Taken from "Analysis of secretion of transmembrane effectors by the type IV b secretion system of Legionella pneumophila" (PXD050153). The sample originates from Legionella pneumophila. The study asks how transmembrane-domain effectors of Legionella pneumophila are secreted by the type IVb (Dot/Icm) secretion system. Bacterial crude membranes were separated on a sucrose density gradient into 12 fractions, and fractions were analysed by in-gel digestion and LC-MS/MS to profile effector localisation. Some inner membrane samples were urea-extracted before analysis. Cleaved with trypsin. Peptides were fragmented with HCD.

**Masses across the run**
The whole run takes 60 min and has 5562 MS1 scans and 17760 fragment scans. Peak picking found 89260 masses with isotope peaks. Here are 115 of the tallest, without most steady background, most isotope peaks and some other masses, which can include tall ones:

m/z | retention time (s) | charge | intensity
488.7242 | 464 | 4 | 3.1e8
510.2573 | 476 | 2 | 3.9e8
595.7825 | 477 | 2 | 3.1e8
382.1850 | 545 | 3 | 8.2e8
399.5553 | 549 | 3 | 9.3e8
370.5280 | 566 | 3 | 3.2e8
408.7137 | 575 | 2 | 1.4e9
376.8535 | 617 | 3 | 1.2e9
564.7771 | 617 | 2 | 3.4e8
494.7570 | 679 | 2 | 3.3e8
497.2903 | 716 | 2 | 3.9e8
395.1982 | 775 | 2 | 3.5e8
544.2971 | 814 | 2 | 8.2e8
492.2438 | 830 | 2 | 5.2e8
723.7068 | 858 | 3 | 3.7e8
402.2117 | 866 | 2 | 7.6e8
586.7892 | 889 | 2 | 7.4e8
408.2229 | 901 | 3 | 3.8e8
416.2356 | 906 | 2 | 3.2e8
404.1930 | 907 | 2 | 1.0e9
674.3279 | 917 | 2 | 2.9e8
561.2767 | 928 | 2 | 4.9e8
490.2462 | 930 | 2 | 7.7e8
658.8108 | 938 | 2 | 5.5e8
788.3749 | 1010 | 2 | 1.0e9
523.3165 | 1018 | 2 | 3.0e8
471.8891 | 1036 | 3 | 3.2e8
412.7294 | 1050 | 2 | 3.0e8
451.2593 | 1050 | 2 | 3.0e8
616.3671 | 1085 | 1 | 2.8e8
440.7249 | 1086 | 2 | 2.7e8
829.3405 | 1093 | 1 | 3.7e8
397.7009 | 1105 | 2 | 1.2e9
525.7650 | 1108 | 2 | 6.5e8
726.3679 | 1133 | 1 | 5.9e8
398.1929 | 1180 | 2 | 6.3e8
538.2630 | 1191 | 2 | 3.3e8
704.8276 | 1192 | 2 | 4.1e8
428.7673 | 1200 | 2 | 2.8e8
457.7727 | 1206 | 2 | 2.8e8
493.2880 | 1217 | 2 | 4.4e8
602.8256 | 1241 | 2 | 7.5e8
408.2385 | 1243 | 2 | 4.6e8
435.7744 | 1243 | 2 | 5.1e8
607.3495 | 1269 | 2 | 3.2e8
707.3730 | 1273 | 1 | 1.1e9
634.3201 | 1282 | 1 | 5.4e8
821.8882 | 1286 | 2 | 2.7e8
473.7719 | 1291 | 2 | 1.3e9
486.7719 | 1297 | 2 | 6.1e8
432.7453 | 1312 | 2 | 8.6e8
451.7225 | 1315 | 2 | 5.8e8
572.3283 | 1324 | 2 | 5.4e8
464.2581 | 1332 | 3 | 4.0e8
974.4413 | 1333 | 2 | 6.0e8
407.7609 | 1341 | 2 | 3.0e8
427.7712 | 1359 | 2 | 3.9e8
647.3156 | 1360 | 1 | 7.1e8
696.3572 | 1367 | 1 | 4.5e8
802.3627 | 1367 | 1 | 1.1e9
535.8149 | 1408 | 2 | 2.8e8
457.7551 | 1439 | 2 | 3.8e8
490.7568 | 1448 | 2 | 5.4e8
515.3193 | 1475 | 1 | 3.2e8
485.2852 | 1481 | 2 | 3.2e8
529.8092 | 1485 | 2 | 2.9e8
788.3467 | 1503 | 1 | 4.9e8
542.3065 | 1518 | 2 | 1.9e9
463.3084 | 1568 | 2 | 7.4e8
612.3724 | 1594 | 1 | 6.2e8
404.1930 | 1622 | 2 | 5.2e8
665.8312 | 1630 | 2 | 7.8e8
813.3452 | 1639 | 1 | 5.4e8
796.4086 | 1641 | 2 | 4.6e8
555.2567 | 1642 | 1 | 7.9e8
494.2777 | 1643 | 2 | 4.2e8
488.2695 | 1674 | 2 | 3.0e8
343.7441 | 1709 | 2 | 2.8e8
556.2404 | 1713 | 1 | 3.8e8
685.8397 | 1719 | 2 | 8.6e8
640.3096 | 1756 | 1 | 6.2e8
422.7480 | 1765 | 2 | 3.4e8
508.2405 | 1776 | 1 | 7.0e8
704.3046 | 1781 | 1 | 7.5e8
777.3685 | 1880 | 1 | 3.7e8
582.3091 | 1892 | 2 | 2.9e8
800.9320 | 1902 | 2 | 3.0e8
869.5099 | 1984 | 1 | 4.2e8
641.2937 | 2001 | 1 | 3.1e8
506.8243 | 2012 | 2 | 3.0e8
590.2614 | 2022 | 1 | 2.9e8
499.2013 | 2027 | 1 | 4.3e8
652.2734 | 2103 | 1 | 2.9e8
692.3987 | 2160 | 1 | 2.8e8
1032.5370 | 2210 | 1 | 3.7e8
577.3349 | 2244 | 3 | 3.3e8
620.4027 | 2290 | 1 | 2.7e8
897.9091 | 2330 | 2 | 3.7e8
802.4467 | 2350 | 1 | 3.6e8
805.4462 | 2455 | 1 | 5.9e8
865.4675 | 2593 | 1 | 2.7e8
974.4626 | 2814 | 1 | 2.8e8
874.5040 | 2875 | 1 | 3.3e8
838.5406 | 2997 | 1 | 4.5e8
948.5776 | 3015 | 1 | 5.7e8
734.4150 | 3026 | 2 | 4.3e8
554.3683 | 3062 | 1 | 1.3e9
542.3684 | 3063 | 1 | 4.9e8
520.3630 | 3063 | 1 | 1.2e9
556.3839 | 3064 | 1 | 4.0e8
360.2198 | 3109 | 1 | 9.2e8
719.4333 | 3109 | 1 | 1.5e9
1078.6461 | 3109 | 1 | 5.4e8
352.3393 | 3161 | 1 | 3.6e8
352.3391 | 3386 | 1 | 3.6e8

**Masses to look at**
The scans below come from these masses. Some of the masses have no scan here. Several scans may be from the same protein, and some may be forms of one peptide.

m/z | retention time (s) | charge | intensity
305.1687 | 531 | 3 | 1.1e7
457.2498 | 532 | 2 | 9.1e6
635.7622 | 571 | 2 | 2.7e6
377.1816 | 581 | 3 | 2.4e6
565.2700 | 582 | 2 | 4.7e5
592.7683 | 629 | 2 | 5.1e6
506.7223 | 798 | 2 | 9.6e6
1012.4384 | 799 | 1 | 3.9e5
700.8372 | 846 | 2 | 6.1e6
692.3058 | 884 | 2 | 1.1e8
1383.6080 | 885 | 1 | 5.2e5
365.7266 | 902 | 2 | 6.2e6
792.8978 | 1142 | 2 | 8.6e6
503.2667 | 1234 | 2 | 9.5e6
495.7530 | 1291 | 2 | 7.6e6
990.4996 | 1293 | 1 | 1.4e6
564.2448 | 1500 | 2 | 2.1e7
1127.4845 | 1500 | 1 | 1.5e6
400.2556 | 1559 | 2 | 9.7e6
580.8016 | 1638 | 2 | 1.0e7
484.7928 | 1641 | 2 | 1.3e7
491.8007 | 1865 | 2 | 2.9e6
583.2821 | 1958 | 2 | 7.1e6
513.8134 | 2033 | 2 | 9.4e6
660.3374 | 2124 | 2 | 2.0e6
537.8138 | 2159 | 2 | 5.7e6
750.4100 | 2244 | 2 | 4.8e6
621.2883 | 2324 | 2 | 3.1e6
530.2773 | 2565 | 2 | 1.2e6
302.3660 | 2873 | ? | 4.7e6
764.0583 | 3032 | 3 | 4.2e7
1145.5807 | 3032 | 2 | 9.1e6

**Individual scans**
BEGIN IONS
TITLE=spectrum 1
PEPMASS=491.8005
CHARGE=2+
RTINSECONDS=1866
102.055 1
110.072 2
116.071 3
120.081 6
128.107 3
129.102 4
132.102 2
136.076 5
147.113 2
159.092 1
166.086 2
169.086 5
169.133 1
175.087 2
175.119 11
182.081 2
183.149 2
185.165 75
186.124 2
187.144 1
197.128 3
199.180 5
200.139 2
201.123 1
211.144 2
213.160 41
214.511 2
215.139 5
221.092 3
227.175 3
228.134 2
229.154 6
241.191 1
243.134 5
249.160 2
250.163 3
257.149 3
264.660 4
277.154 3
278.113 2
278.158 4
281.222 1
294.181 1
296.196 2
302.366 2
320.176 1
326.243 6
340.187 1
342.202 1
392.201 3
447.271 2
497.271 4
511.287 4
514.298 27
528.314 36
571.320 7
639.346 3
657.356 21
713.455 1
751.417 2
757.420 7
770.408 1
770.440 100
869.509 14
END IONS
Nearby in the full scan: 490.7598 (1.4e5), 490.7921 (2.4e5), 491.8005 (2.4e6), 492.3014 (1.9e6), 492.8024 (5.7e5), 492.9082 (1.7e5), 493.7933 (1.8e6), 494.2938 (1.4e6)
Rank 1: IVLEPLE[Methyl]R
Est. probability: 0.80
Alternative assignments: -
Source protein: DNA-directed RNA polymerase subunit alpha (rpoA, Q5ZYL8), if the peptide is right
Fragment assignments:
102.055	imm E
175.119	y1
183.149	int. PL-CO
185.165	a2
211.144	int. PL
213.160	b2
215.139	int. LE-CO
229.154	int. LE[Methyl]-CO
243.134	int. LE
257.149	int. LE[Methyl]
264.660	y4++
320.176	y5-H2O++
326.243	b3
340.187	int. LEP
342.202	int. VLE
511.287	y4-NH3
528.314	y4
639.346	y5-H2O
657.356	y5
770.440	y6
869.509	y7

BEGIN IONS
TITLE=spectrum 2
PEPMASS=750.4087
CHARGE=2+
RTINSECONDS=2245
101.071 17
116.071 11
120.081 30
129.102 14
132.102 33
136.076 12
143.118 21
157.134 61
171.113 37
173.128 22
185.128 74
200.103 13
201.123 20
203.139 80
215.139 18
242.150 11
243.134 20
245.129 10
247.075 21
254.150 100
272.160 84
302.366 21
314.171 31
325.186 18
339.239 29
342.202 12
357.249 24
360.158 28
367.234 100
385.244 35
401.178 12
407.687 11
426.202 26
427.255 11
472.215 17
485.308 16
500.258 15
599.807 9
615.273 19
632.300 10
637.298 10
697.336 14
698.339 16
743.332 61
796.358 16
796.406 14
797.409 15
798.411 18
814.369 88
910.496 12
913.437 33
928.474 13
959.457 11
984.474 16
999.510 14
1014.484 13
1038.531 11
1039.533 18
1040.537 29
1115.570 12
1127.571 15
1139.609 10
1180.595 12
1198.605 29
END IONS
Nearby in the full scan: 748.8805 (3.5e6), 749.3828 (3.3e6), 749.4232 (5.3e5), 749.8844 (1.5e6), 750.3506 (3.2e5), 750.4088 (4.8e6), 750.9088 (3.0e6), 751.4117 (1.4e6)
Rank 1: AISLPSSASGGAQAVAL
Est. probability: 0.99
Alternative assignments: -
Source protein: Acyl-coenzyme A dehydrogenase (JBK99_01050, A0AAN5PXL8)
Fragment assignments:
101.071	imm Q
132.102	y1
143.118	int. AV-CO
157.134	a2
171.113	int. AV
173.128	int. IS-CO
185.128	b2
200.103	int. AQ
201.123	int. IS
203.139	y2
242.150	int. AVA
254.150	b3-H2O
272.160	b3
357.249	a4
367.234	b4-H2O
385.244	b4
928.474	b11
999.510	b12
1115.570	y13
1127.571	b13
1180.595	b14-H2O
1198.605	b14

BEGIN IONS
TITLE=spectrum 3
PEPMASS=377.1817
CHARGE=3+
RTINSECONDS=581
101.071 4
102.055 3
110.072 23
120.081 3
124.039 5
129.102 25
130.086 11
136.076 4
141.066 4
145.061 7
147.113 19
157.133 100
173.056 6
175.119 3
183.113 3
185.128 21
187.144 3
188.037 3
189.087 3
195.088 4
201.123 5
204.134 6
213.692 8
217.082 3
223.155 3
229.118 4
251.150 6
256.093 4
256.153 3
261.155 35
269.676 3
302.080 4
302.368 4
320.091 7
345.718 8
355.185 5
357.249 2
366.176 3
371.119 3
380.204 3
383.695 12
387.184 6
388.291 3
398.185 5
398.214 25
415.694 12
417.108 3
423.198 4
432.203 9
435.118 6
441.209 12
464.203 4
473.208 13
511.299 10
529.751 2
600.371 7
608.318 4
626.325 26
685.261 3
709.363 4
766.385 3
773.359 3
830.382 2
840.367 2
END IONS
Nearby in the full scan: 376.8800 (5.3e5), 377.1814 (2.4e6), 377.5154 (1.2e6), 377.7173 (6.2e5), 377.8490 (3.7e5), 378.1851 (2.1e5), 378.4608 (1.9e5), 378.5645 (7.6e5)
Rank 1: ALDGM[Oxidation]DIHGGK
Est. probability: 0.99
Alternative assignments: -
Source protein: Acyl-coenzyme A dehydrogenase (JBK99_01050, A0AAN5PXL8)
Fragment assignments:
110.072	imm H
129.102	y1-H2O
130.086	y1-NH3
145.061	int. DG-CO
147.113	y1
157.133	a2
173.056	int. DG
185.128	b2
195.088	int. HG
201.123	int. LD-CO
204.134	y2
223.155	int. IH-CO
229.118	int. LD
251.150	int. IH
256.153	y5++
261.155	y3
320.091	int. DGM[Oxidation]
355.185	y7-CH4SO++
366.176	int. DIH
380.204	y4-H2O
383.695	y8-CH4SO++
387.184	y7++
398.214	y4
415.694	y8++
423.198	int. DIHG
435.118	int. DGM[Oxidation]D
441.209	y9-CH4SO++
464.203	y9-H2O++
473.208	y9++
511.299	y5
529.751	y10++
608.318	y6-H2O
626.325	y6
709.363	y7-CH4SO
766.385	y8-CH4SO
773.359	y7
830.382	y8

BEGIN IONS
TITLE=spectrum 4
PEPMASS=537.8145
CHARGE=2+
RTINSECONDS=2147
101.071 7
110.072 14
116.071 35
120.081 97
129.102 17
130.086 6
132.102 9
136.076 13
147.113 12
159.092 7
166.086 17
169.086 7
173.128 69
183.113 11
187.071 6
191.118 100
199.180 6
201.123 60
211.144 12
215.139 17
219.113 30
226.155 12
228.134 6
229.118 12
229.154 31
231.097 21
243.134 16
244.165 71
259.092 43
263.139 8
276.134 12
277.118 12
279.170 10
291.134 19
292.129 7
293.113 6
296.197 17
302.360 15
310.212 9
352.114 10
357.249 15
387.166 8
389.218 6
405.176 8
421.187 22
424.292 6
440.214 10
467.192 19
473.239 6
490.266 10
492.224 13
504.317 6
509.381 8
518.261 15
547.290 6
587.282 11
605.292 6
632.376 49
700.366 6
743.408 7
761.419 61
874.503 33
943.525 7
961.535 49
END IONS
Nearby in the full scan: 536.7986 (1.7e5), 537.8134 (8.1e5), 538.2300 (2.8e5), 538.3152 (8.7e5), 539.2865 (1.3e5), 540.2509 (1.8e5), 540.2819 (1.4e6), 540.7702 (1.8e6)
Rank 1: ISIEGAFLPK
Est. probability: 0.99
Alternative assignments: -
Source protein: SURF1-like protein (JBJ86_08900, A0AAN5T0U8)
Fragment assignments:
120.081	imm F
129.102	y1-H2O
130.086	y1-NH3
147.113	y1
173.128	a2
183.113	b2-H2O
187.071	int. EG
191.118	int. AF-CO
201.123	b2
211.144	int. LP
215.139	int. IE-CO
219.113	int. AF
226.155	y2-H2O
243.134	int. IE
244.165	y2
276.134	int. GAF
296.197	b3-H2O
357.249	y3
389.218	int. GAFL
405.176	int. EGAF
504.317	y4
632.376	y6
700.366	b7-H2O
743.408	y7-H2O
761.419	y7
874.503	y8
943.525	y9-H2O
961.535	y9

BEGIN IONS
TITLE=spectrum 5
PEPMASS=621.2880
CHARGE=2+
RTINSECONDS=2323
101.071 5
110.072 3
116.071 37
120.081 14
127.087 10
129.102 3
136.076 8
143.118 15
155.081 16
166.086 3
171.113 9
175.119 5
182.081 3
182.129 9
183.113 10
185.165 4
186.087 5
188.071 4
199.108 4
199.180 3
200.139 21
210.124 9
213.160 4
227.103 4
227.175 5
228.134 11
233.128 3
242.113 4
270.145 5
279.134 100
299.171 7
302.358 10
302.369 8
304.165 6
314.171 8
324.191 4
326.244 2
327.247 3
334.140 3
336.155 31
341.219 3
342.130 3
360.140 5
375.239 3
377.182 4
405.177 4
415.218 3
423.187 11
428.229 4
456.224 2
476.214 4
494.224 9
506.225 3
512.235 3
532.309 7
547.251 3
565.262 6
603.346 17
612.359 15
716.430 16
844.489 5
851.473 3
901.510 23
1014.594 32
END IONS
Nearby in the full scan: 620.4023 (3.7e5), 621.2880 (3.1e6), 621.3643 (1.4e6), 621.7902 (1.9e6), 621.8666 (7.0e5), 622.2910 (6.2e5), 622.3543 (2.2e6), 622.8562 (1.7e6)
Rank 1: no confident match

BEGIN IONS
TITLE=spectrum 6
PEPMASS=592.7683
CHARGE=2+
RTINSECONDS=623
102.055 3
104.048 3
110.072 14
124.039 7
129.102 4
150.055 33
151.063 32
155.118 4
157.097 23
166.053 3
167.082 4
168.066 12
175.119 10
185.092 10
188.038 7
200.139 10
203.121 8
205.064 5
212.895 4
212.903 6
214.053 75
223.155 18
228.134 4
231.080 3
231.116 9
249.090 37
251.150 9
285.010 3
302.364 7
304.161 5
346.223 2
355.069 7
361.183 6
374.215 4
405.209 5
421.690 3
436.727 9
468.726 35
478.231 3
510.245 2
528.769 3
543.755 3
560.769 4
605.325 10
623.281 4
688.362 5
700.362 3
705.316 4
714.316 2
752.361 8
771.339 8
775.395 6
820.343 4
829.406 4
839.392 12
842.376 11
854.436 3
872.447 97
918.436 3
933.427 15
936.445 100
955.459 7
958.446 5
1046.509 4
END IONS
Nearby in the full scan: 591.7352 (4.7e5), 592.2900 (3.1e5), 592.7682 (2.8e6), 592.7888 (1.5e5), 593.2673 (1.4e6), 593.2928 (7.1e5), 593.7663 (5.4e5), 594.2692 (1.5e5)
Rank 1: TM[Oxidation]PSM[Oxidation]SITER
Est. probability: 0.99
Alternative assignments: -
Source protein: Acyl-coenzyme A dehydrogenase (JBK99_01050, A0AAN5PXL8)
Fragment assignments:
102.055	imm E
175.119	y1
185.092	b2-CH4SO
231.080	b2-H2O
249.090	b2
304.161	y2
405.209	y3
436.727	y8-CH4SO++
468.726	y8++
560.769	precursor-CH4SO++
605.325	y5
688.362	y6-CH4SO
752.361	y6
775.395	y7-CH4SO
839.392	y7
872.447	y8-CH4SO
918.436	y8-H2O
936.445	y8

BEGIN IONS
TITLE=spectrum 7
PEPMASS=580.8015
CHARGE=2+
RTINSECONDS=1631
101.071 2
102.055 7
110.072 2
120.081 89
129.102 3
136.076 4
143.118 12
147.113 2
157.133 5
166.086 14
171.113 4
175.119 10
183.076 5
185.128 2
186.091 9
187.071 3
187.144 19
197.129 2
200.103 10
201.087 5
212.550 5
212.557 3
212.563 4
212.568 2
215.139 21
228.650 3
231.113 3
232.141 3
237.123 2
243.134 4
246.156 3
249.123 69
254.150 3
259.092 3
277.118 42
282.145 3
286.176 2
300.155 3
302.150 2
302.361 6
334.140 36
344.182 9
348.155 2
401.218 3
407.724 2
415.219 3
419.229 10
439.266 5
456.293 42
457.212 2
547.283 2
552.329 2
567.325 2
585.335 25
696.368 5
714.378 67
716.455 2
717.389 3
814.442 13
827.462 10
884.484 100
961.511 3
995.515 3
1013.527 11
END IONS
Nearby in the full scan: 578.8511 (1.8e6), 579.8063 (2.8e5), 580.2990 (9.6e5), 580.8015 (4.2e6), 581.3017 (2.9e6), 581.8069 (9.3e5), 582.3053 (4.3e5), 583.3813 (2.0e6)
Rank 1: FEGIEEPLAR
Est. probability: 0.99
Alternative assignments: -
Source protein: Acyl-coenzyme A dehydrogenase (JBK99_01050, A0AAN5PXL8)
Fragment assignments:
102.055	imm E
120.081	imm F
143.118	int. GI-CO
157.133	int. LA-CO
171.113	int. GI
175.119	y1
185.128	int. LA
187.071	int. EG
215.139	int. IE-CO
243.134	int. IE
246.156	y2
249.123	a2
259.092	int. EE
277.118	b2
282.145	int. EGI-H2O
300.155	int. EGI
334.140	b3
439.266	y4-NH3
456.293	y4
567.325	y5-H2O
585.335	y5
696.368	y6-H2O
714.378	y6
827.462	y7
884.484	y8
995.515	y9-H2O
1013.527	y9

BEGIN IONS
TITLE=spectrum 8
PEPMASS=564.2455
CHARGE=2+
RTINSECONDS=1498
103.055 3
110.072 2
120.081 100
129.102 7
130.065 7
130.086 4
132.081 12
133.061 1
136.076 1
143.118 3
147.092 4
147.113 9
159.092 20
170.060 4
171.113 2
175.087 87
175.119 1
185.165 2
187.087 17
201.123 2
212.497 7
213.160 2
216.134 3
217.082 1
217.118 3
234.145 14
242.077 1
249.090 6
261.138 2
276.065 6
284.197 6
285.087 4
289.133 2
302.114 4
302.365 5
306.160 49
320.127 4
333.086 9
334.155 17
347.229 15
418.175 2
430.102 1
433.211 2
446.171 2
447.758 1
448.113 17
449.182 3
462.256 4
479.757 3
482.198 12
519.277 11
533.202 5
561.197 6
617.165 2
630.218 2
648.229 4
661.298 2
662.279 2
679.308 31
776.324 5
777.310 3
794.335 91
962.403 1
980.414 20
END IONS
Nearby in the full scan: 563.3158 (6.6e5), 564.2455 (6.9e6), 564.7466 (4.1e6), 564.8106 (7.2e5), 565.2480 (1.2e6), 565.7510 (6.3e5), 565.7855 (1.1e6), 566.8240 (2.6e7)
Rank 1: FWDC[Carbamidomethyl]GDLSK
Est. probability: 0.99
Alternative assignments: -
Source protein: Tol-Pal system protein TolQ (tolQ, A0A2S6ERX1)
Fragment assignments:
120.081	imm F
129.102	y1-H2O
130.086	y1-NH3
147.113	y1
159.092	imm W
201.123	int. LS
216.134	y2-H2O
217.118	y2-NH3
234.145	y2
276.065	int. DC[Carbamidomethyl]
302.114	int. WD
306.160	a2
333.086	int. DC[Carbamidomethyl]G
334.155	b2
347.229	y3
446.171	int. C[Carbamidomethyl]GDL
448.113	int. DC[Carbamidomethyl]GD
449.182	b3
462.256	y4
482.198	y8-NH3++
519.277	y5
648.229	b5-H2O
661.298	y6-H2O
662.279	y6-NH3
679.308	y6
776.324	y7-H2O
777.310	y7-NH3
794.335	y7
962.403	y8-H2O
980.414	y8

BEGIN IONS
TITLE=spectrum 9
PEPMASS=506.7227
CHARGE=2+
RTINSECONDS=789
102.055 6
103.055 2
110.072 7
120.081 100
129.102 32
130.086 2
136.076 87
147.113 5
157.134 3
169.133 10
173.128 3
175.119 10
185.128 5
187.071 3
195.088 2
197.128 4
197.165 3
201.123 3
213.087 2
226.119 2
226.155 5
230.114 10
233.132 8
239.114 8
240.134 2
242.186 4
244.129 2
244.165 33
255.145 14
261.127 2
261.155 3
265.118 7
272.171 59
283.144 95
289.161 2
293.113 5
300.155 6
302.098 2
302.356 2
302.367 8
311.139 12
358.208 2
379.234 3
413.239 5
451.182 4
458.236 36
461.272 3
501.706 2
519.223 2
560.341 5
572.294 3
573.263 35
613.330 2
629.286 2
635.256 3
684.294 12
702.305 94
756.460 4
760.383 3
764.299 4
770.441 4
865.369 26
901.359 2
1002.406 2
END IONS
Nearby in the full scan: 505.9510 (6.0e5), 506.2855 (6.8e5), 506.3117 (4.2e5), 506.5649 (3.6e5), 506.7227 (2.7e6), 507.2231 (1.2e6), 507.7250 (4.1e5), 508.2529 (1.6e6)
Rank 1: FYEDGEPR
Est. probability: 0.99
Alternative assignments: -
Source protein: Acyl-coenzyme A dehydrogenase (JBK99_01050, A0AAN5PXL8)
Fragment assignments:
102.055	imm E
120.081	imm F
136.076	imm Y
175.119	y1
187.071	int. GE
255.145	y2-NH3
265.118	int. YE-CO
272.171	y2
283.144	a2
293.113	int. YE
302.098	int. EDG
311.139	b2
458.236	y4
573.263	y5
684.294	y6-H2O
702.305	y6
865.369	y7

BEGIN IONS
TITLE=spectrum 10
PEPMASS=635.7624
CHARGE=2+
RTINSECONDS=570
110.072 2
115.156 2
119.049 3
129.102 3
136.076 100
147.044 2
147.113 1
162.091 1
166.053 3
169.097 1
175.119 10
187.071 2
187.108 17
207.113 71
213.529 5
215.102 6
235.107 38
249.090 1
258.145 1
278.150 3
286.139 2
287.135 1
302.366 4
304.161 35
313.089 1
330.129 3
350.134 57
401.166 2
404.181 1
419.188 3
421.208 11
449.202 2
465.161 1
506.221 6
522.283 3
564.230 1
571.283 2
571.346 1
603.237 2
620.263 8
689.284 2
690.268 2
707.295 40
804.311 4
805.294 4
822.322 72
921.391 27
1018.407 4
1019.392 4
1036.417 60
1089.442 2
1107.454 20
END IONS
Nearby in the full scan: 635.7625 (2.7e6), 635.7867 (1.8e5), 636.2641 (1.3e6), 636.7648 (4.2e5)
Rank 1: YADVDSNSDER
Est. probability: 0.99
Alternative assignments: -
Source protein: Tol-Pal system protein TolQ (tolQ, A0A2S6ERX1)
Fragment assignments:
136.076	imm Y
175.119	y1
187.071	int. AD
187.108	int. DV-CO
207.113	a2
215.102	int. DV
235.107	b2
286.139	int. ADV
287.135	y2-NH3
304.161	y2
330.129	int. DVD
350.134	b3
401.166	int. ADVD
419.188	y3
421.208	a4
449.202	b4
506.221	y4
564.230	b5
603.237	y5-NH3
620.263	y5
689.284	y6-H2O
690.268	y6-NH3
707.295	y6
804.311	y7-H2O
805.294	y7-NH3
822.322	y7
921.391	y8
1018.407	y9-H2O
1019.392	y9-NH3
1036.417	y9
1089.442	y10-H2O
1107.454	y10

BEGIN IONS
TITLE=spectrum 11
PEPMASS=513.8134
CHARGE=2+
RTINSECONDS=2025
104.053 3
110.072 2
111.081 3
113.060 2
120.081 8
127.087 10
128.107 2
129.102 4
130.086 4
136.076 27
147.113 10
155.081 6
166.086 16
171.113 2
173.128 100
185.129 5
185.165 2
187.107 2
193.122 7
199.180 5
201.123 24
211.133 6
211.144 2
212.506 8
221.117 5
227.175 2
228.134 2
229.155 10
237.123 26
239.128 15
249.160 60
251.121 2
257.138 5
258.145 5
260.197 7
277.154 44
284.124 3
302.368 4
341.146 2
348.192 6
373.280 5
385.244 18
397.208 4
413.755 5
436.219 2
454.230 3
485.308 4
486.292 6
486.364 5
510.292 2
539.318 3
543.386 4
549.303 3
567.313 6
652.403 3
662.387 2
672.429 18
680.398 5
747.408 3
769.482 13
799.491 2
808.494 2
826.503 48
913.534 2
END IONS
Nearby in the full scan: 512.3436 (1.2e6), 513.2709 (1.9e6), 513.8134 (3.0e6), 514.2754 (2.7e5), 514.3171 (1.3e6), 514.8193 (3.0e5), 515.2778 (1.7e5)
Rank 1: SLGPGELLLK
Est. probability: 0.99
Alternative assignments: -
Source protein: Acyl-coenzyme A dehydrogenase (JBK99_01050, A0AAN5PXL8)
Fragment assignments:
127.087	int. GP-CO
129.102	y1-H2O
130.086	y1-NH3
147.113	y1
155.081	int. GP
171.113	int. LG
173.128	a2
199.180	int. LL-CO
201.123	b2
227.175	int. LL
258.145	b3
260.197	y2
284.124	int. PGE
341.146	int. GPGE
373.280	y3
385.244	y7++
397.208	int. PGEL
413.755	y8++
486.364	y4
510.292	int. PGELL
672.429	y6
769.482	y7
808.494	y8-H2O
826.503	y8

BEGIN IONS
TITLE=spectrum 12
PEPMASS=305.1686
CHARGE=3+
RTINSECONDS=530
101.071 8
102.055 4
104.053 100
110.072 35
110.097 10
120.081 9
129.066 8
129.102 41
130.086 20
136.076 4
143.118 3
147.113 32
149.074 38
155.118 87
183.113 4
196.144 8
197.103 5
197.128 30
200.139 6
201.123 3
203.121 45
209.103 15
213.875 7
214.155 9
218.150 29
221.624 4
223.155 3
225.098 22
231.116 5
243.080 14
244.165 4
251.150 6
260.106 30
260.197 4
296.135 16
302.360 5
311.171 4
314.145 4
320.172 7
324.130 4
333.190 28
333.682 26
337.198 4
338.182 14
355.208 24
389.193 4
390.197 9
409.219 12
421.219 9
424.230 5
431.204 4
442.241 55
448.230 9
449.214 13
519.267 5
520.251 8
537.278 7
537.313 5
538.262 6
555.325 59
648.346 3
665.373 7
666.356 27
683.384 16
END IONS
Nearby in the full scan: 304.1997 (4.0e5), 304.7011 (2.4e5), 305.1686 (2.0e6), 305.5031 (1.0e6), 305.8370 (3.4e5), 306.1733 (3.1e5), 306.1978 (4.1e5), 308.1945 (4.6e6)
Rank 1: VMQISHAK
Est. probability: 0.99
Alternative assignments: -
Source protein: Tol-Pal system protein TolQ (tolQ, A0A2S6ERX1)
Fragment assignments:
101.071	imm Q
104.053	imm M
110.072	imm H
129.102	y1-H2O
130.086	y1-NH3
147.113	y1
197.103	int. SH-CO
200.139	y2-H2O
201.123	y2-NH3
203.121	a2
209.103	int. HA
218.150	y2
221.624	y4++
225.098	int. SH
231.116	b2
260.106	int. MQ
296.135	int. SHA
333.190	y6-H2O++
333.682	y6-NH3++
337.198	y3-H2O
338.182	y3-NH3
355.208	y3
409.219	int. ISHA
424.230	y4-H2O
442.241	y4
537.313	y5-H2O
555.325	y5
665.373	y6-H2O
666.356	y6-NH3
683.384	y6

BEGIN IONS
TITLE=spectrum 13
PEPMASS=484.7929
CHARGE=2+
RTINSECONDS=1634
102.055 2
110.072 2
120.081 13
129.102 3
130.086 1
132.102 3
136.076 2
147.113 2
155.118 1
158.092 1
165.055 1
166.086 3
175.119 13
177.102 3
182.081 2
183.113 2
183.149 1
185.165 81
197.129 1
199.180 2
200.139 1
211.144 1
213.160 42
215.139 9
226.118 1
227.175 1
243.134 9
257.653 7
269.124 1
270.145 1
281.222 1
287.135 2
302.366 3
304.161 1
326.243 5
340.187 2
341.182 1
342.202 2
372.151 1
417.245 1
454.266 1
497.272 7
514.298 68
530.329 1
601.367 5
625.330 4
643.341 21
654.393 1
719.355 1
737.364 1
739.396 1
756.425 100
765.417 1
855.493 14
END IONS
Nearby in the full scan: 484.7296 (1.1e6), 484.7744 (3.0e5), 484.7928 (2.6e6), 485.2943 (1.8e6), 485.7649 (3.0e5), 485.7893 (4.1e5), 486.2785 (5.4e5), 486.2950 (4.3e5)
Rank 1: IVLEPLER
Est. probability: 0.99
Alternative assignments: -
Source protein: DNA-directed RNA polymerase subunit alpha (rpoA, Q5ZYL8)
Fragment assignments:
102.055	imm E
158.092	y1-NH3
175.119	y1
183.149	int. PL-CO
185.165	a2
211.144	int. PL
213.160	b2
215.139	int. LE-CO
243.134	int. LE
257.653	y4++
287.135	y2-NH3
304.161	y2
326.243	b3
340.187	int. LEP
342.202	int. VLE
417.245	y3
497.272	y4-NH3
514.298	y4
625.330	y5-H2O
643.341	y5
739.396	y6-NH3
756.425	y6
855.493	y7

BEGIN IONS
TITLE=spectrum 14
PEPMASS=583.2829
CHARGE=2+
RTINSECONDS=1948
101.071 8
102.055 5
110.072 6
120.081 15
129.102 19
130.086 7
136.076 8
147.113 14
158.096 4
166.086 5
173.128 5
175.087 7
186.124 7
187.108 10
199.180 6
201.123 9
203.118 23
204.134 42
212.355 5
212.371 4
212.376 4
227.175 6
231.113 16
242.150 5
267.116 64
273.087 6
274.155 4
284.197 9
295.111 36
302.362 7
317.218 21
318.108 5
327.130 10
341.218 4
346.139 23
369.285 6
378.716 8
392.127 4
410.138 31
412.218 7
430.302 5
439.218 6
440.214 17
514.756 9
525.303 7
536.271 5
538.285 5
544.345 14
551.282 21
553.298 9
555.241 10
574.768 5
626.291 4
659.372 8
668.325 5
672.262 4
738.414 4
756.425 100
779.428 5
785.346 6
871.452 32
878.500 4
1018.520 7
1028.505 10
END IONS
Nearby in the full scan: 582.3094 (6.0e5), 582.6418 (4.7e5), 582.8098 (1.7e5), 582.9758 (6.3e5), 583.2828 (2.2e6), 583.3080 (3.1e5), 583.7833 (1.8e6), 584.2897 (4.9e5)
Rank 1: M[Oxidation]FDPDNLLGK
Est. probability: 0.99
Alternative assignments: -
Source protein: Acyl-coenzyme A dehydrogenase (JBK99_01050, A0AAN5PXL8)
Fragment assignments:
120.081	imm F
129.102	y1-H2O
130.086	y1-NH3
147.113	y1
186.124	y2-H2O
187.108	y2-NH3
199.180	int. LL-CO
204.134	y2
227.175	int. LL
231.113	b2-CH4SO
267.116	a2
284.197	int. LLG
295.111	b2
317.218	y3
327.130	int. PDN
341.218	int. NLL
346.139	b3-CH4SO
378.716	y7++
392.127	b3-H2O
410.138	b3
430.302	y4
440.214	int. PDNL
544.345	y5
551.282	precursor-CH4SO++
553.298	int. PDNLL
574.768	precursor-NH3++
659.372	y6
672.262	b6-CH4SO
738.414	y7-H2O
756.425	y7
785.346	b7-CH4SO
871.452	y8
1018.520	y9

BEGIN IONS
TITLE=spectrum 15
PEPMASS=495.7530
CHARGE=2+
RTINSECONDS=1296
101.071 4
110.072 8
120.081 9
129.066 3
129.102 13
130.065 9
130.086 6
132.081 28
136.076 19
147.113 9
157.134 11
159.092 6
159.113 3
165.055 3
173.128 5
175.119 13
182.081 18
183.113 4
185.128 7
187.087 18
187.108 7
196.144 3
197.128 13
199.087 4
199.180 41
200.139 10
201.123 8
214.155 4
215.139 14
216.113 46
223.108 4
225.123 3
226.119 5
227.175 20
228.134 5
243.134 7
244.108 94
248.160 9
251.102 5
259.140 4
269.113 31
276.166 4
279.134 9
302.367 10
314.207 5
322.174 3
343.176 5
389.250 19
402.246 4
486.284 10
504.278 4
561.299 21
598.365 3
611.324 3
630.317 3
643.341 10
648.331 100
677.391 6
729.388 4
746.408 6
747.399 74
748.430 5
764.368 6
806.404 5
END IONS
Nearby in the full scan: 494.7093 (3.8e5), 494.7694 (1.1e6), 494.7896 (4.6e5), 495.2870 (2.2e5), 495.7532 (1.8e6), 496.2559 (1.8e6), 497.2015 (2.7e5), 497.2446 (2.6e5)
Rank 1: GWVSGDITR
Est. probability: 0.99
Alternative assignments: -
Source protein: SURF1-like protein (JBJ86_08900, A0AAN5T0U8)
Fragment assignments:
159.092	imm W
159.113	int. VS-CO
175.119	y1
187.108	int. VS
197.128	int. IT-H2O
215.139	int. IT
216.113	a2
244.108	b2
259.140	y2-NH3
276.166	y2
343.176	b3
389.250	y3
504.278	y4
561.299	y5
630.317	y6-H2O
648.331	y6
729.388	y7-H2O
747.399	y7

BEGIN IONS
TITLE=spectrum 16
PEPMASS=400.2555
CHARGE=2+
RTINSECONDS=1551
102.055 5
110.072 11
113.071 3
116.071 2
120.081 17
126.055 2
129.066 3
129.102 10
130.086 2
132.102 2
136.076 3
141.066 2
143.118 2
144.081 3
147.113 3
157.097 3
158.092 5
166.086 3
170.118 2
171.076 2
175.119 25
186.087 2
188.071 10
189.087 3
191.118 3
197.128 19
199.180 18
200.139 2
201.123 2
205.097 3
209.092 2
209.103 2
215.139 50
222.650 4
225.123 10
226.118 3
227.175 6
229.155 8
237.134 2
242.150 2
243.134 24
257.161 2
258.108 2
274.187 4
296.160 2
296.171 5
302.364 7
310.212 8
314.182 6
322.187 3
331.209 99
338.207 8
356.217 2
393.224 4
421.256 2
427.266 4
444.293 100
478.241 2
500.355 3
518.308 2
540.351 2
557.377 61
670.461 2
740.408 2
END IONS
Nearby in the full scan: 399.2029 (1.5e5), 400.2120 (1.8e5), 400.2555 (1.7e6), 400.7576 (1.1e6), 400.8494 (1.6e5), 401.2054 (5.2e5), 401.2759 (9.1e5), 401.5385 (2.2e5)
Rank 1: ELILGVR
Est. probability: 0.55
Alternative assignments: ELIIGVR, probability 0.35
Source protein: Acyl-coenzyme A dehydrogenase (JBK99_01050, A0AAN5PXL8)
Fragment assignments for the first candidate:
102.055	a1
129.102	int. GV-CO
157.097	int. GV
158.092	y1-NH3
175.119	y1
199.180	int. LI-CO
215.139	a2
222.650	y4++
225.123	b2-H2O
227.175	int. LI
243.134	b2
257.161	y2-NH3
274.187	y2
314.182	y3-NH3
331.209	y3
338.207	b3-H2O
356.217	b3
427.266	y4-NH3
444.293	y4
540.351	y5-NH3
557.377	y5
670.461	y6

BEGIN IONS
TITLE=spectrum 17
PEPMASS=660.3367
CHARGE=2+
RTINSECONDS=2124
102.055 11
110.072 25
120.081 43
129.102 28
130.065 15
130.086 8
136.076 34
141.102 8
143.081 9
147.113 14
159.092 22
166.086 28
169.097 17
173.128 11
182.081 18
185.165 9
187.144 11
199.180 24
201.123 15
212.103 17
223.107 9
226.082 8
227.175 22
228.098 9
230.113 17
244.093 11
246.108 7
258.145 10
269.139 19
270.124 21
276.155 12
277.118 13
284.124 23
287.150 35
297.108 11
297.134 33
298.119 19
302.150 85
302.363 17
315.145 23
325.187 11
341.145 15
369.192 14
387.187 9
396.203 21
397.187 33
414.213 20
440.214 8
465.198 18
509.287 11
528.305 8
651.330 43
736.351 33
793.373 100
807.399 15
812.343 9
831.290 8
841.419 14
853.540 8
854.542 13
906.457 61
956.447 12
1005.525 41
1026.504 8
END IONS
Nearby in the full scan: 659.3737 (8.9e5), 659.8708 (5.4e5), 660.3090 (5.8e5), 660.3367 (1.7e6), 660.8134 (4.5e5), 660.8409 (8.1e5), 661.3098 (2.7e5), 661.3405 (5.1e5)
Rank 1: QWVLGPSFEEK
Est. probability: 0.99
Alternative assignments: -
Source protein: SURF1-like protein (JBJ86_08900, A0AAN5T0U8)
Fragment assignments:
102.055	imm E
120.081	imm F
129.102	y1-H2O
130.086	y1-NH3
147.113	y1
159.092	imm W
258.145	y2-H2O
276.155	y2
277.118	int. FE
287.150	a2
297.134	b2-H2O
298.119	b2-NH3
315.145	b2
387.187	y3-H2O
396.203	b3-H2O
397.187	y7++
414.213	b3
509.287	b4-H2O
651.330	precursor-H2O++
736.351	y6
793.373	y7
906.457	y8
1005.525	y9
1026.504	b9-H2O

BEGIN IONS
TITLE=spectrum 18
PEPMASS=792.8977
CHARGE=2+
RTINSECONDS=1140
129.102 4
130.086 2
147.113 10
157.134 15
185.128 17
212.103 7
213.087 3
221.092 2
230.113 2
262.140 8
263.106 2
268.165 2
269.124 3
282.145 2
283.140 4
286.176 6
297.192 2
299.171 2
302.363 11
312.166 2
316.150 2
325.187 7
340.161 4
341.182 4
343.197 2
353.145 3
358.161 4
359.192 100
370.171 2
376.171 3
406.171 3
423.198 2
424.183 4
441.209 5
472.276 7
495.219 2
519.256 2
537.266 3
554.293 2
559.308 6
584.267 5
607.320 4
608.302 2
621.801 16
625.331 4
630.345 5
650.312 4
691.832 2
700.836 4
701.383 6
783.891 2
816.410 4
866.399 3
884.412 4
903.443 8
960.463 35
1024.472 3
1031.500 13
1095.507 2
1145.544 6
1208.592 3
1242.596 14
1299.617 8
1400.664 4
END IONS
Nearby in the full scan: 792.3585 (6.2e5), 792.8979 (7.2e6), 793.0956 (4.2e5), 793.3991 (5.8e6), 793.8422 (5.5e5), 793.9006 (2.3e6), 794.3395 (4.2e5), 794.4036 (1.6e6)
Rank 1: ALTGPNAGSDAASIPDK
Est. probability: 0.99
Alternative assignments: -
Source protein: Acyl-coenzyme A dehydrogenase (JBK99_01050, A0AAN5PXL8)
Fragment assignments:
129.102	y1-H2O
130.086	y1-NH3
147.113	y1
157.134	a2
185.128	b2
212.103	int. PN
213.087	int. PD
230.113	int. AAS
262.140	y2
268.165	b3-H2O
269.124	int. GPN
283.140	int. PNA
286.176	b3
325.187	b4-H2O
340.161	int. GPNA
341.182	y3-H2O
343.197	b4
359.192	y3
370.171	int. TGPN
472.276	y4
537.266	b6-NH3
554.293	b6
559.308	y5
607.320	b7-H2O
608.302	b7-NH3
621.801	y13++
625.331	b7
630.345	y6
650.312	y14++
691.832	y15-H2O++
700.836	y15++
701.383	y7
783.891	precursor-H2O++
816.410	y8
866.399	b10-H2O
884.412	b10
903.443	y9
960.463	y10
1031.500	y11
1095.507	b13-H2O
1145.544	y12
1208.592	b14-H2O
1242.596	y13
1299.617	y14
1400.664	y15

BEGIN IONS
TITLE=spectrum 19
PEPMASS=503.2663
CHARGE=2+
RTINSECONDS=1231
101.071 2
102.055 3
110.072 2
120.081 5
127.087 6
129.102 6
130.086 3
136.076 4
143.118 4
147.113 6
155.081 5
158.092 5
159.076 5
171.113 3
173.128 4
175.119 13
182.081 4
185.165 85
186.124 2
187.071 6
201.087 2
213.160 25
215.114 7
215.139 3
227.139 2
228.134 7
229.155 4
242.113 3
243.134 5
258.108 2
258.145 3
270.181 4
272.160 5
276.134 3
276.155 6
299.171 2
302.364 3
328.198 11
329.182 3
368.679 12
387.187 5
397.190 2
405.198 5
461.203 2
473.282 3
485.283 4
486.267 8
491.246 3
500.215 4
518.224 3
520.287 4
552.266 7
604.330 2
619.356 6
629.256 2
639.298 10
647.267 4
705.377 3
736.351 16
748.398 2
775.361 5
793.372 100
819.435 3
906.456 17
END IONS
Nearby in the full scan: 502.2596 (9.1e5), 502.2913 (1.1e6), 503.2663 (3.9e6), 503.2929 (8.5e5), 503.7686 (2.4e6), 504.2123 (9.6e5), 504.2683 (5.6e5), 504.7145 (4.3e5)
Against scan 17, this peptide measures about 314.14 Da lighter. Recurring here: scan 17's y1, y2, y6, y7, y7++ and y8.
Rank 1: VLGPSFEEK
Est. probability: 0.99
Alternative assignments: -
Source protein: SURF1-like protein (JBJ86_08900, A0AAN5T0U8)
Fragment assignments:
102.055	imm E
120.081	imm F
127.087	int. GP-CO
129.102	y1-H2O
130.086	y1-NH3
143.118	int. LG-CO
147.113	y1
155.081	int. GP
171.113	int. LG
185.165	a2
213.160	b2
242.113	int. GPS
258.145	y2-H2O
270.181	b3
276.155	y2
368.679	y6++
387.187	y3-H2O
397.190	y7++
405.198	y3
461.203	int. PSFE
552.266	y4
639.298	y5
736.351	y6
775.361	y7-H2O
793.372	y7
906.456	y8

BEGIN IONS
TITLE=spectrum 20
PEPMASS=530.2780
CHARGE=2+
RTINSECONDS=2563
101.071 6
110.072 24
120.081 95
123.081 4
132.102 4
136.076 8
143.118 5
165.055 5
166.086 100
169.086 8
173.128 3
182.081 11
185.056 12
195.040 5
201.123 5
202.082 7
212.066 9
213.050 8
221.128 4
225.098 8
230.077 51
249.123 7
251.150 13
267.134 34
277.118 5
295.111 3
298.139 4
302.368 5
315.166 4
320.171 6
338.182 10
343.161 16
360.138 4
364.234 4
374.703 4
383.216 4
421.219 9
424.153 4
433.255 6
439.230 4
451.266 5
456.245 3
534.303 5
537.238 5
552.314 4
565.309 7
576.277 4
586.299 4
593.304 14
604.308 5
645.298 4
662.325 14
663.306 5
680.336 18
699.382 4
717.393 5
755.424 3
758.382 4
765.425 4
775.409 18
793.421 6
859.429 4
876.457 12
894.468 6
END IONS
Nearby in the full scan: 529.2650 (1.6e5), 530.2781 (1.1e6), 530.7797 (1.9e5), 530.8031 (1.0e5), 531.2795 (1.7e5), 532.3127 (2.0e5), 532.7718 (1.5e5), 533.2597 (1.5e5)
Rank 1: DNILHSLTF
Est. probability: 0.99
Alternative assignments: -
Source protein: Acyl-coenzyme A dehydrogenase (JBK99_01050, A0AAN5PXL8)
Fragment assignments:
110.072	imm H
120.081	imm F
166.086	y1
173.128	int. SL-CO
201.123	int. SL
202.082	a2
212.066	b2-H2O
213.050	b2-NH3
225.098	int. HS
230.077	b2
249.123	y2-H2O
251.150	int. LH
267.134	y2
315.166	a3
320.171	int. LHS-H2O
338.182	int. LHS
343.161	b3
364.234	int. ILH
439.230	int. HSLT
451.266	int. ILHS
456.245	b4
565.309	a5
576.277	b5-NH3
586.299	y5-H2O
593.304	b5
604.308	y5
662.325	b6-H2O
663.306	b6-NH3
680.336	b6
699.382	y6-H2O
717.393	y6
765.425	a7
775.409	b7-H2O
793.421	b7
876.457	b8-H2O
894.468	b8

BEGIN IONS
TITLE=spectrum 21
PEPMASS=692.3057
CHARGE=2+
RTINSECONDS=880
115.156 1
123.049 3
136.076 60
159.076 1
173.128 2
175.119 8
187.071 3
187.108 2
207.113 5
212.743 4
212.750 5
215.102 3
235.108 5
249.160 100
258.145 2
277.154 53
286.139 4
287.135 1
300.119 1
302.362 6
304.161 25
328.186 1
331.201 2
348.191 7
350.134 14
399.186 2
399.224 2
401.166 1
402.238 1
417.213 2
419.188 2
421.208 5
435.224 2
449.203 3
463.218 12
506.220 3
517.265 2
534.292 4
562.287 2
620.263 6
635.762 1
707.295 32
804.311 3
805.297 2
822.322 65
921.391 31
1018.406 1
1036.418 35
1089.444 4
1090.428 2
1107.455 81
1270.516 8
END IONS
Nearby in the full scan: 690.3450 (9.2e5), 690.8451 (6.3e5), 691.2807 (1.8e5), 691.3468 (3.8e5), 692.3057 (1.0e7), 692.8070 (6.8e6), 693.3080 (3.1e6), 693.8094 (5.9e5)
Compared with scan 10, the neutral mass is about 113.09 Da heavier. The peaks in common include scan 10's y3, y4, y5, y6, y7, y8, y9 and y10. Moved by the same mass: that scan's b2 to 348.191 (b3 here), b3 to 463.218 (b4 here), b4 to 562.287 (b5 here).
Rank 1: LYADVDSNSDER
Est. probability: 0.99
Alternative assignments: -
Source protein: Tol-Pal system protein TolQ (tolQ, A0A2S6ERX1)
Fragment assignments:
136.076	imm Y
159.076	int. AD-CO
175.119	y1
187.071	int. AD
187.108	int. DV-CO
207.113	int. YA-CO
215.102	int. DV
235.108	int. YA
249.160	a2
277.154	b2
286.139	int. ADV
287.135	y2-NH3
304.161	y2
348.191	b3
350.134	int. YAD
401.166	int. ADVD
419.188	y3
435.224	a4
449.203	int. YADV
463.218	b4
506.220	y4
534.292	a5
562.287	b5
620.263	y5
635.762	y11++
707.295	y6
804.311	y7-H2O
805.297	y7-NH3
822.322	y7
921.391	y8
1018.406	y9-H2O
1036.418	y9
1089.444	y10-H2O
1090.428	y10-NH3
1107.455	y10
1270.516	y11

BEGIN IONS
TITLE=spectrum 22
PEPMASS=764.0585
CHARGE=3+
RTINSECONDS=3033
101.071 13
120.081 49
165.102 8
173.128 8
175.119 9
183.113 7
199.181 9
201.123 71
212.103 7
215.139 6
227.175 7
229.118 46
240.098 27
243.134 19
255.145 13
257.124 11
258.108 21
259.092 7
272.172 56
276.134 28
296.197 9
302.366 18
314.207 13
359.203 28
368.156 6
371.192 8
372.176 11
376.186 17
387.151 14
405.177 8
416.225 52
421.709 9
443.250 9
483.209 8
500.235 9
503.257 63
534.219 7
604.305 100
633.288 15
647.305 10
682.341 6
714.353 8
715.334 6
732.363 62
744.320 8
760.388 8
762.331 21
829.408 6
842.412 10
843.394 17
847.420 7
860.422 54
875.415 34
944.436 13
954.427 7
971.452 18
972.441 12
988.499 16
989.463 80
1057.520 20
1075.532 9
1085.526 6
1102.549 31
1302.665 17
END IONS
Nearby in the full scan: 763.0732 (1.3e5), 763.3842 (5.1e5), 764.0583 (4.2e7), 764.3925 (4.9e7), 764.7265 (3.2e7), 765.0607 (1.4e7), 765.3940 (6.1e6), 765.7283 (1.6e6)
Rank 1: DLFQEELISLIEQQTSGSPR
Est. probability: 0.99
Alternative assignments: -
Source protein: Tol-Pal system protein TolQ (tolQ, A0A2S6ERX1)
Fragment assignments:
101.071	imm Q
120.081	imm F
175.119	y1
199.181	int. LI-CO
201.123	a2
215.139	int. EL-CO
227.175	int. LI
229.118	b2
240.098	int. QE-H2O
243.134	int. EL
255.145	y2-NH3
257.124	int. QQ
258.108	int. QE
259.092	int. EE
272.172	y2
276.134	int. FQ
296.197	int. LIS-H2O
314.207	int. LIS
359.203	y3
371.192	int. IEQ
372.176	int. EEL
376.186	b3
387.151	int. QEE
405.177	int. FQE
416.225	y4
421.709	y8-H2O++
443.250	int. ELIS
500.235	int. QEEL
503.257	y5
534.219	int. FQEE
604.305	y6
633.288	b5
714.353	y7-H2O
715.334	y7-NH3
732.363	y7
744.320	b6-H2O
762.331	b6
842.412	y8-H2O
843.394	y8-NH3
847.420	a7
860.422	y8
875.415	b7
971.452	y9-H2O
972.441	y9-NH3
988.499	b8
989.463	y9
1057.520	b9-H2O
1075.532	b9
1085.526	y10-NH3
1102.549	y10
1302.665	y12

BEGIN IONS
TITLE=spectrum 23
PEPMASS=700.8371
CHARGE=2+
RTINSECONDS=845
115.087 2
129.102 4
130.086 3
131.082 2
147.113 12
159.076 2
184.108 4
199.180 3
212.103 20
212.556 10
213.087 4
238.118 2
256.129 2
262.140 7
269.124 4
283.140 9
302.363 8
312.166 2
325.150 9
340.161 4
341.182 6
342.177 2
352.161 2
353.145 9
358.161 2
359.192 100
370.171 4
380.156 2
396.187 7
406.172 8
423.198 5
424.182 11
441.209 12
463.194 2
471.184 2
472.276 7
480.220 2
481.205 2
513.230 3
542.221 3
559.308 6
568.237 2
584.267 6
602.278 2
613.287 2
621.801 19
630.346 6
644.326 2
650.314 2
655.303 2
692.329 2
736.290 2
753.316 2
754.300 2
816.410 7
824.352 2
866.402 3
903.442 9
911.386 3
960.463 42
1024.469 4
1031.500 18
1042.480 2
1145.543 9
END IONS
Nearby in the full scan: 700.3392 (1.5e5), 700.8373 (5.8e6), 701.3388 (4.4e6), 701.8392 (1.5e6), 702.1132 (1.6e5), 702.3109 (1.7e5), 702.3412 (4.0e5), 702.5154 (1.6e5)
Against scan 18, the neutral mass is about 184.12 Da lighter. Shared peaks include that scan's y6, y8, y9, y10, y11, y12, y13++ and y14++. Shifted by that mass: scan 18's b4 to 159.076 (b2 here), b6 to 370.171 (b4 here), b7 to 441.209 (b5 here).
Rank 1: TGPNAGSDAASIPDK
Est. probability: 0.99
Alternative assignments: -
Source protein: Acyl-coenzyme A dehydrogenase (JBK99_01050, A0AAN5PXL8)
Fragment assignments:
129.102	y1-H2O
130.086	y1-NH3
131.082	a2
147.113	y1
159.076	b2
184.108	int. PN-CO
212.103	int. PN
213.087	int. PD
238.118	b3-H2O
256.129	b3
262.140	y2
269.124	int. GPN
283.140	int. PNA
340.161	int. GPNA
341.182	y3-H2O
342.177	a4
352.161	b4-H2O
353.145	b4-NH3
359.192	y3
370.171	b4
423.198	b5-H2O
424.182	b5-NH3
441.209	b5
472.276	y4
480.220	b6-H2O
481.205	b6-NH3
542.221	int. PNAGSD
559.308	y5
568.237	b7-NH3
613.287	y13-NH3++
621.801	y13++
630.346	y6
650.314	y14++
692.329	precursor-NH3++
753.316	b9-H2O
754.300	b9-NH3
816.410	y8
824.352	b10-H2O
903.442	y9
911.386	b11-H2O
960.463	y10
1024.469	b12-H2O
1031.500	y11
1042.480	b12
1145.543	y12

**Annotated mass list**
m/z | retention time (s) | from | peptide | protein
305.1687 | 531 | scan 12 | VMQISHAK | tolQ
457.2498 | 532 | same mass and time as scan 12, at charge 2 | VMQISHAK | tolQ
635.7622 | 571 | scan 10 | YADVDSNSDER | tolQ
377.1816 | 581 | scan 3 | ALDGM[Oxidation]DIHGGK | Acyl-coenzyme A dehydrogenase (A0AAN5PXL8)
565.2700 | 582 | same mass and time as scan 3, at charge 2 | ALDGM[Oxidation]DIHGGK | Acyl-coenzyme A dehydrogenase (A0AAN5PXL8)
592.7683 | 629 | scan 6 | TM[Oxidation]PSM[Oxidation]SITER | Acyl-coenzyme A dehydrogenase (A0AAN5PXL8)
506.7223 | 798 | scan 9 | FYEDGEPR | Acyl-coenzyme A dehydrogenase (A0AAN5PXL8)
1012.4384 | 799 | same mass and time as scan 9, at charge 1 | FYEDGEPR | Acyl-coenzyme A dehydrogenase (A0AAN5PXL8)
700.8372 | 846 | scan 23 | TGPNAGSDAASIPDK | Acyl-coenzyme A dehydrogenase (A0AAN5PXL8)
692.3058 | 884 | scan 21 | LYADVDSNSDER | tolQ
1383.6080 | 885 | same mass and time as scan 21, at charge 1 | LYADVDSNSDER | tolQ
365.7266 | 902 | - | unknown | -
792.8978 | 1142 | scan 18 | ALTGPNAGSDAASIPDK | Acyl-coenzyme A dehydrogenase (A0AAN5PXL8)
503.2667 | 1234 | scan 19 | VLGPSFEEK | SURF1-like protein (A0AAN5T0U8)
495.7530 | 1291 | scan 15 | GWVSGDITR | SURF1-like protein (A0AAN5T0U8)
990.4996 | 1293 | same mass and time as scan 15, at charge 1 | GWVSGDITR | SURF1-like protein (A0AAN5T0U8)
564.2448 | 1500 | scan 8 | FWDC[Carbamidomethyl]GDLSK | tolQ
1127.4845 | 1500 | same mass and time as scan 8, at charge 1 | FWDC[Carbamidomethyl]GDLSK | tolQ
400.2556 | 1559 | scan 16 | ELILGVR (I or L uncertain) | Acyl-coenzyme A dehydrogenase (A0AAN5PXL8)
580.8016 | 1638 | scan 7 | FEGIEEPLAR | Acyl-coenzyme A dehydrogenase (A0AAN5PXL8)
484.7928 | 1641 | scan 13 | IVLEPLER | rpoA
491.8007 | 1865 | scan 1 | IVLEPLE[Methyl]R (uncertain) | rpoA, if the peptide is right
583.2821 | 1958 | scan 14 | M[Oxidation]FDPDNLLGK | Acyl-coenzyme A dehydrogenase (A0AAN5PXL8)
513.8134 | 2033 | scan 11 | SLGPGELLLK | Acyl-coenzyme A dehydrogenase (A0AAN5PXL8)
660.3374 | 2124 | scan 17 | QWVLGPSFEEK | SURF1-like protein (A0AAN5T0U8)
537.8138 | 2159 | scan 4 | ISIEGAFLPK | SURF1-like protein (A0AAN5T0U8)
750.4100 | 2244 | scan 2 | AISLPSSASGGAQAVAL | Acyl-coenzyme A dehydrogenase (A0AAN5PXL8)
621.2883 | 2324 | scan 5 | unknown | -
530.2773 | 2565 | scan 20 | DNILHSLTF | Acyl-coenzyme A dehydrogenase (A0AAN5PXL8)
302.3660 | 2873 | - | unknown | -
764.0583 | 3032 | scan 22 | DLFQEELISLIEQQTSGSPR | tolQ
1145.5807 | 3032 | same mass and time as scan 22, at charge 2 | DLFQEELISLIEQQTSGSPR | tolQ

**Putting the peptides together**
- Scans 2, 3, 6, 7, 9, 11, 14, 16, 18, 20 and 23: 11 peptides of Acyl-coenzyme A dehydrogenase (JBK99_01050, A0AAN5PXL8). These scans cover residues 83-92, 210-219, 243-259, 270-276, 299-308, 379-395, 414-423, 467-477, 631-638 and 751-759 of its 828 residues.
- Scans 4, 15, 17 and 19: 4 peptides of SURF1-like protein (JBJ86_08900, A0AAN5T0U8). These scans cover residues 73-82, 116-124 and 150-160 of its 242 residues.
- Scans 8, 10, 12, 21 and 22: 5 peptides of Tol-Pal system protein TolQ (tolQ, A0A2S6ERX1). These scans cover residues 62-82, 113-120 and 209-228 of its 229 residues.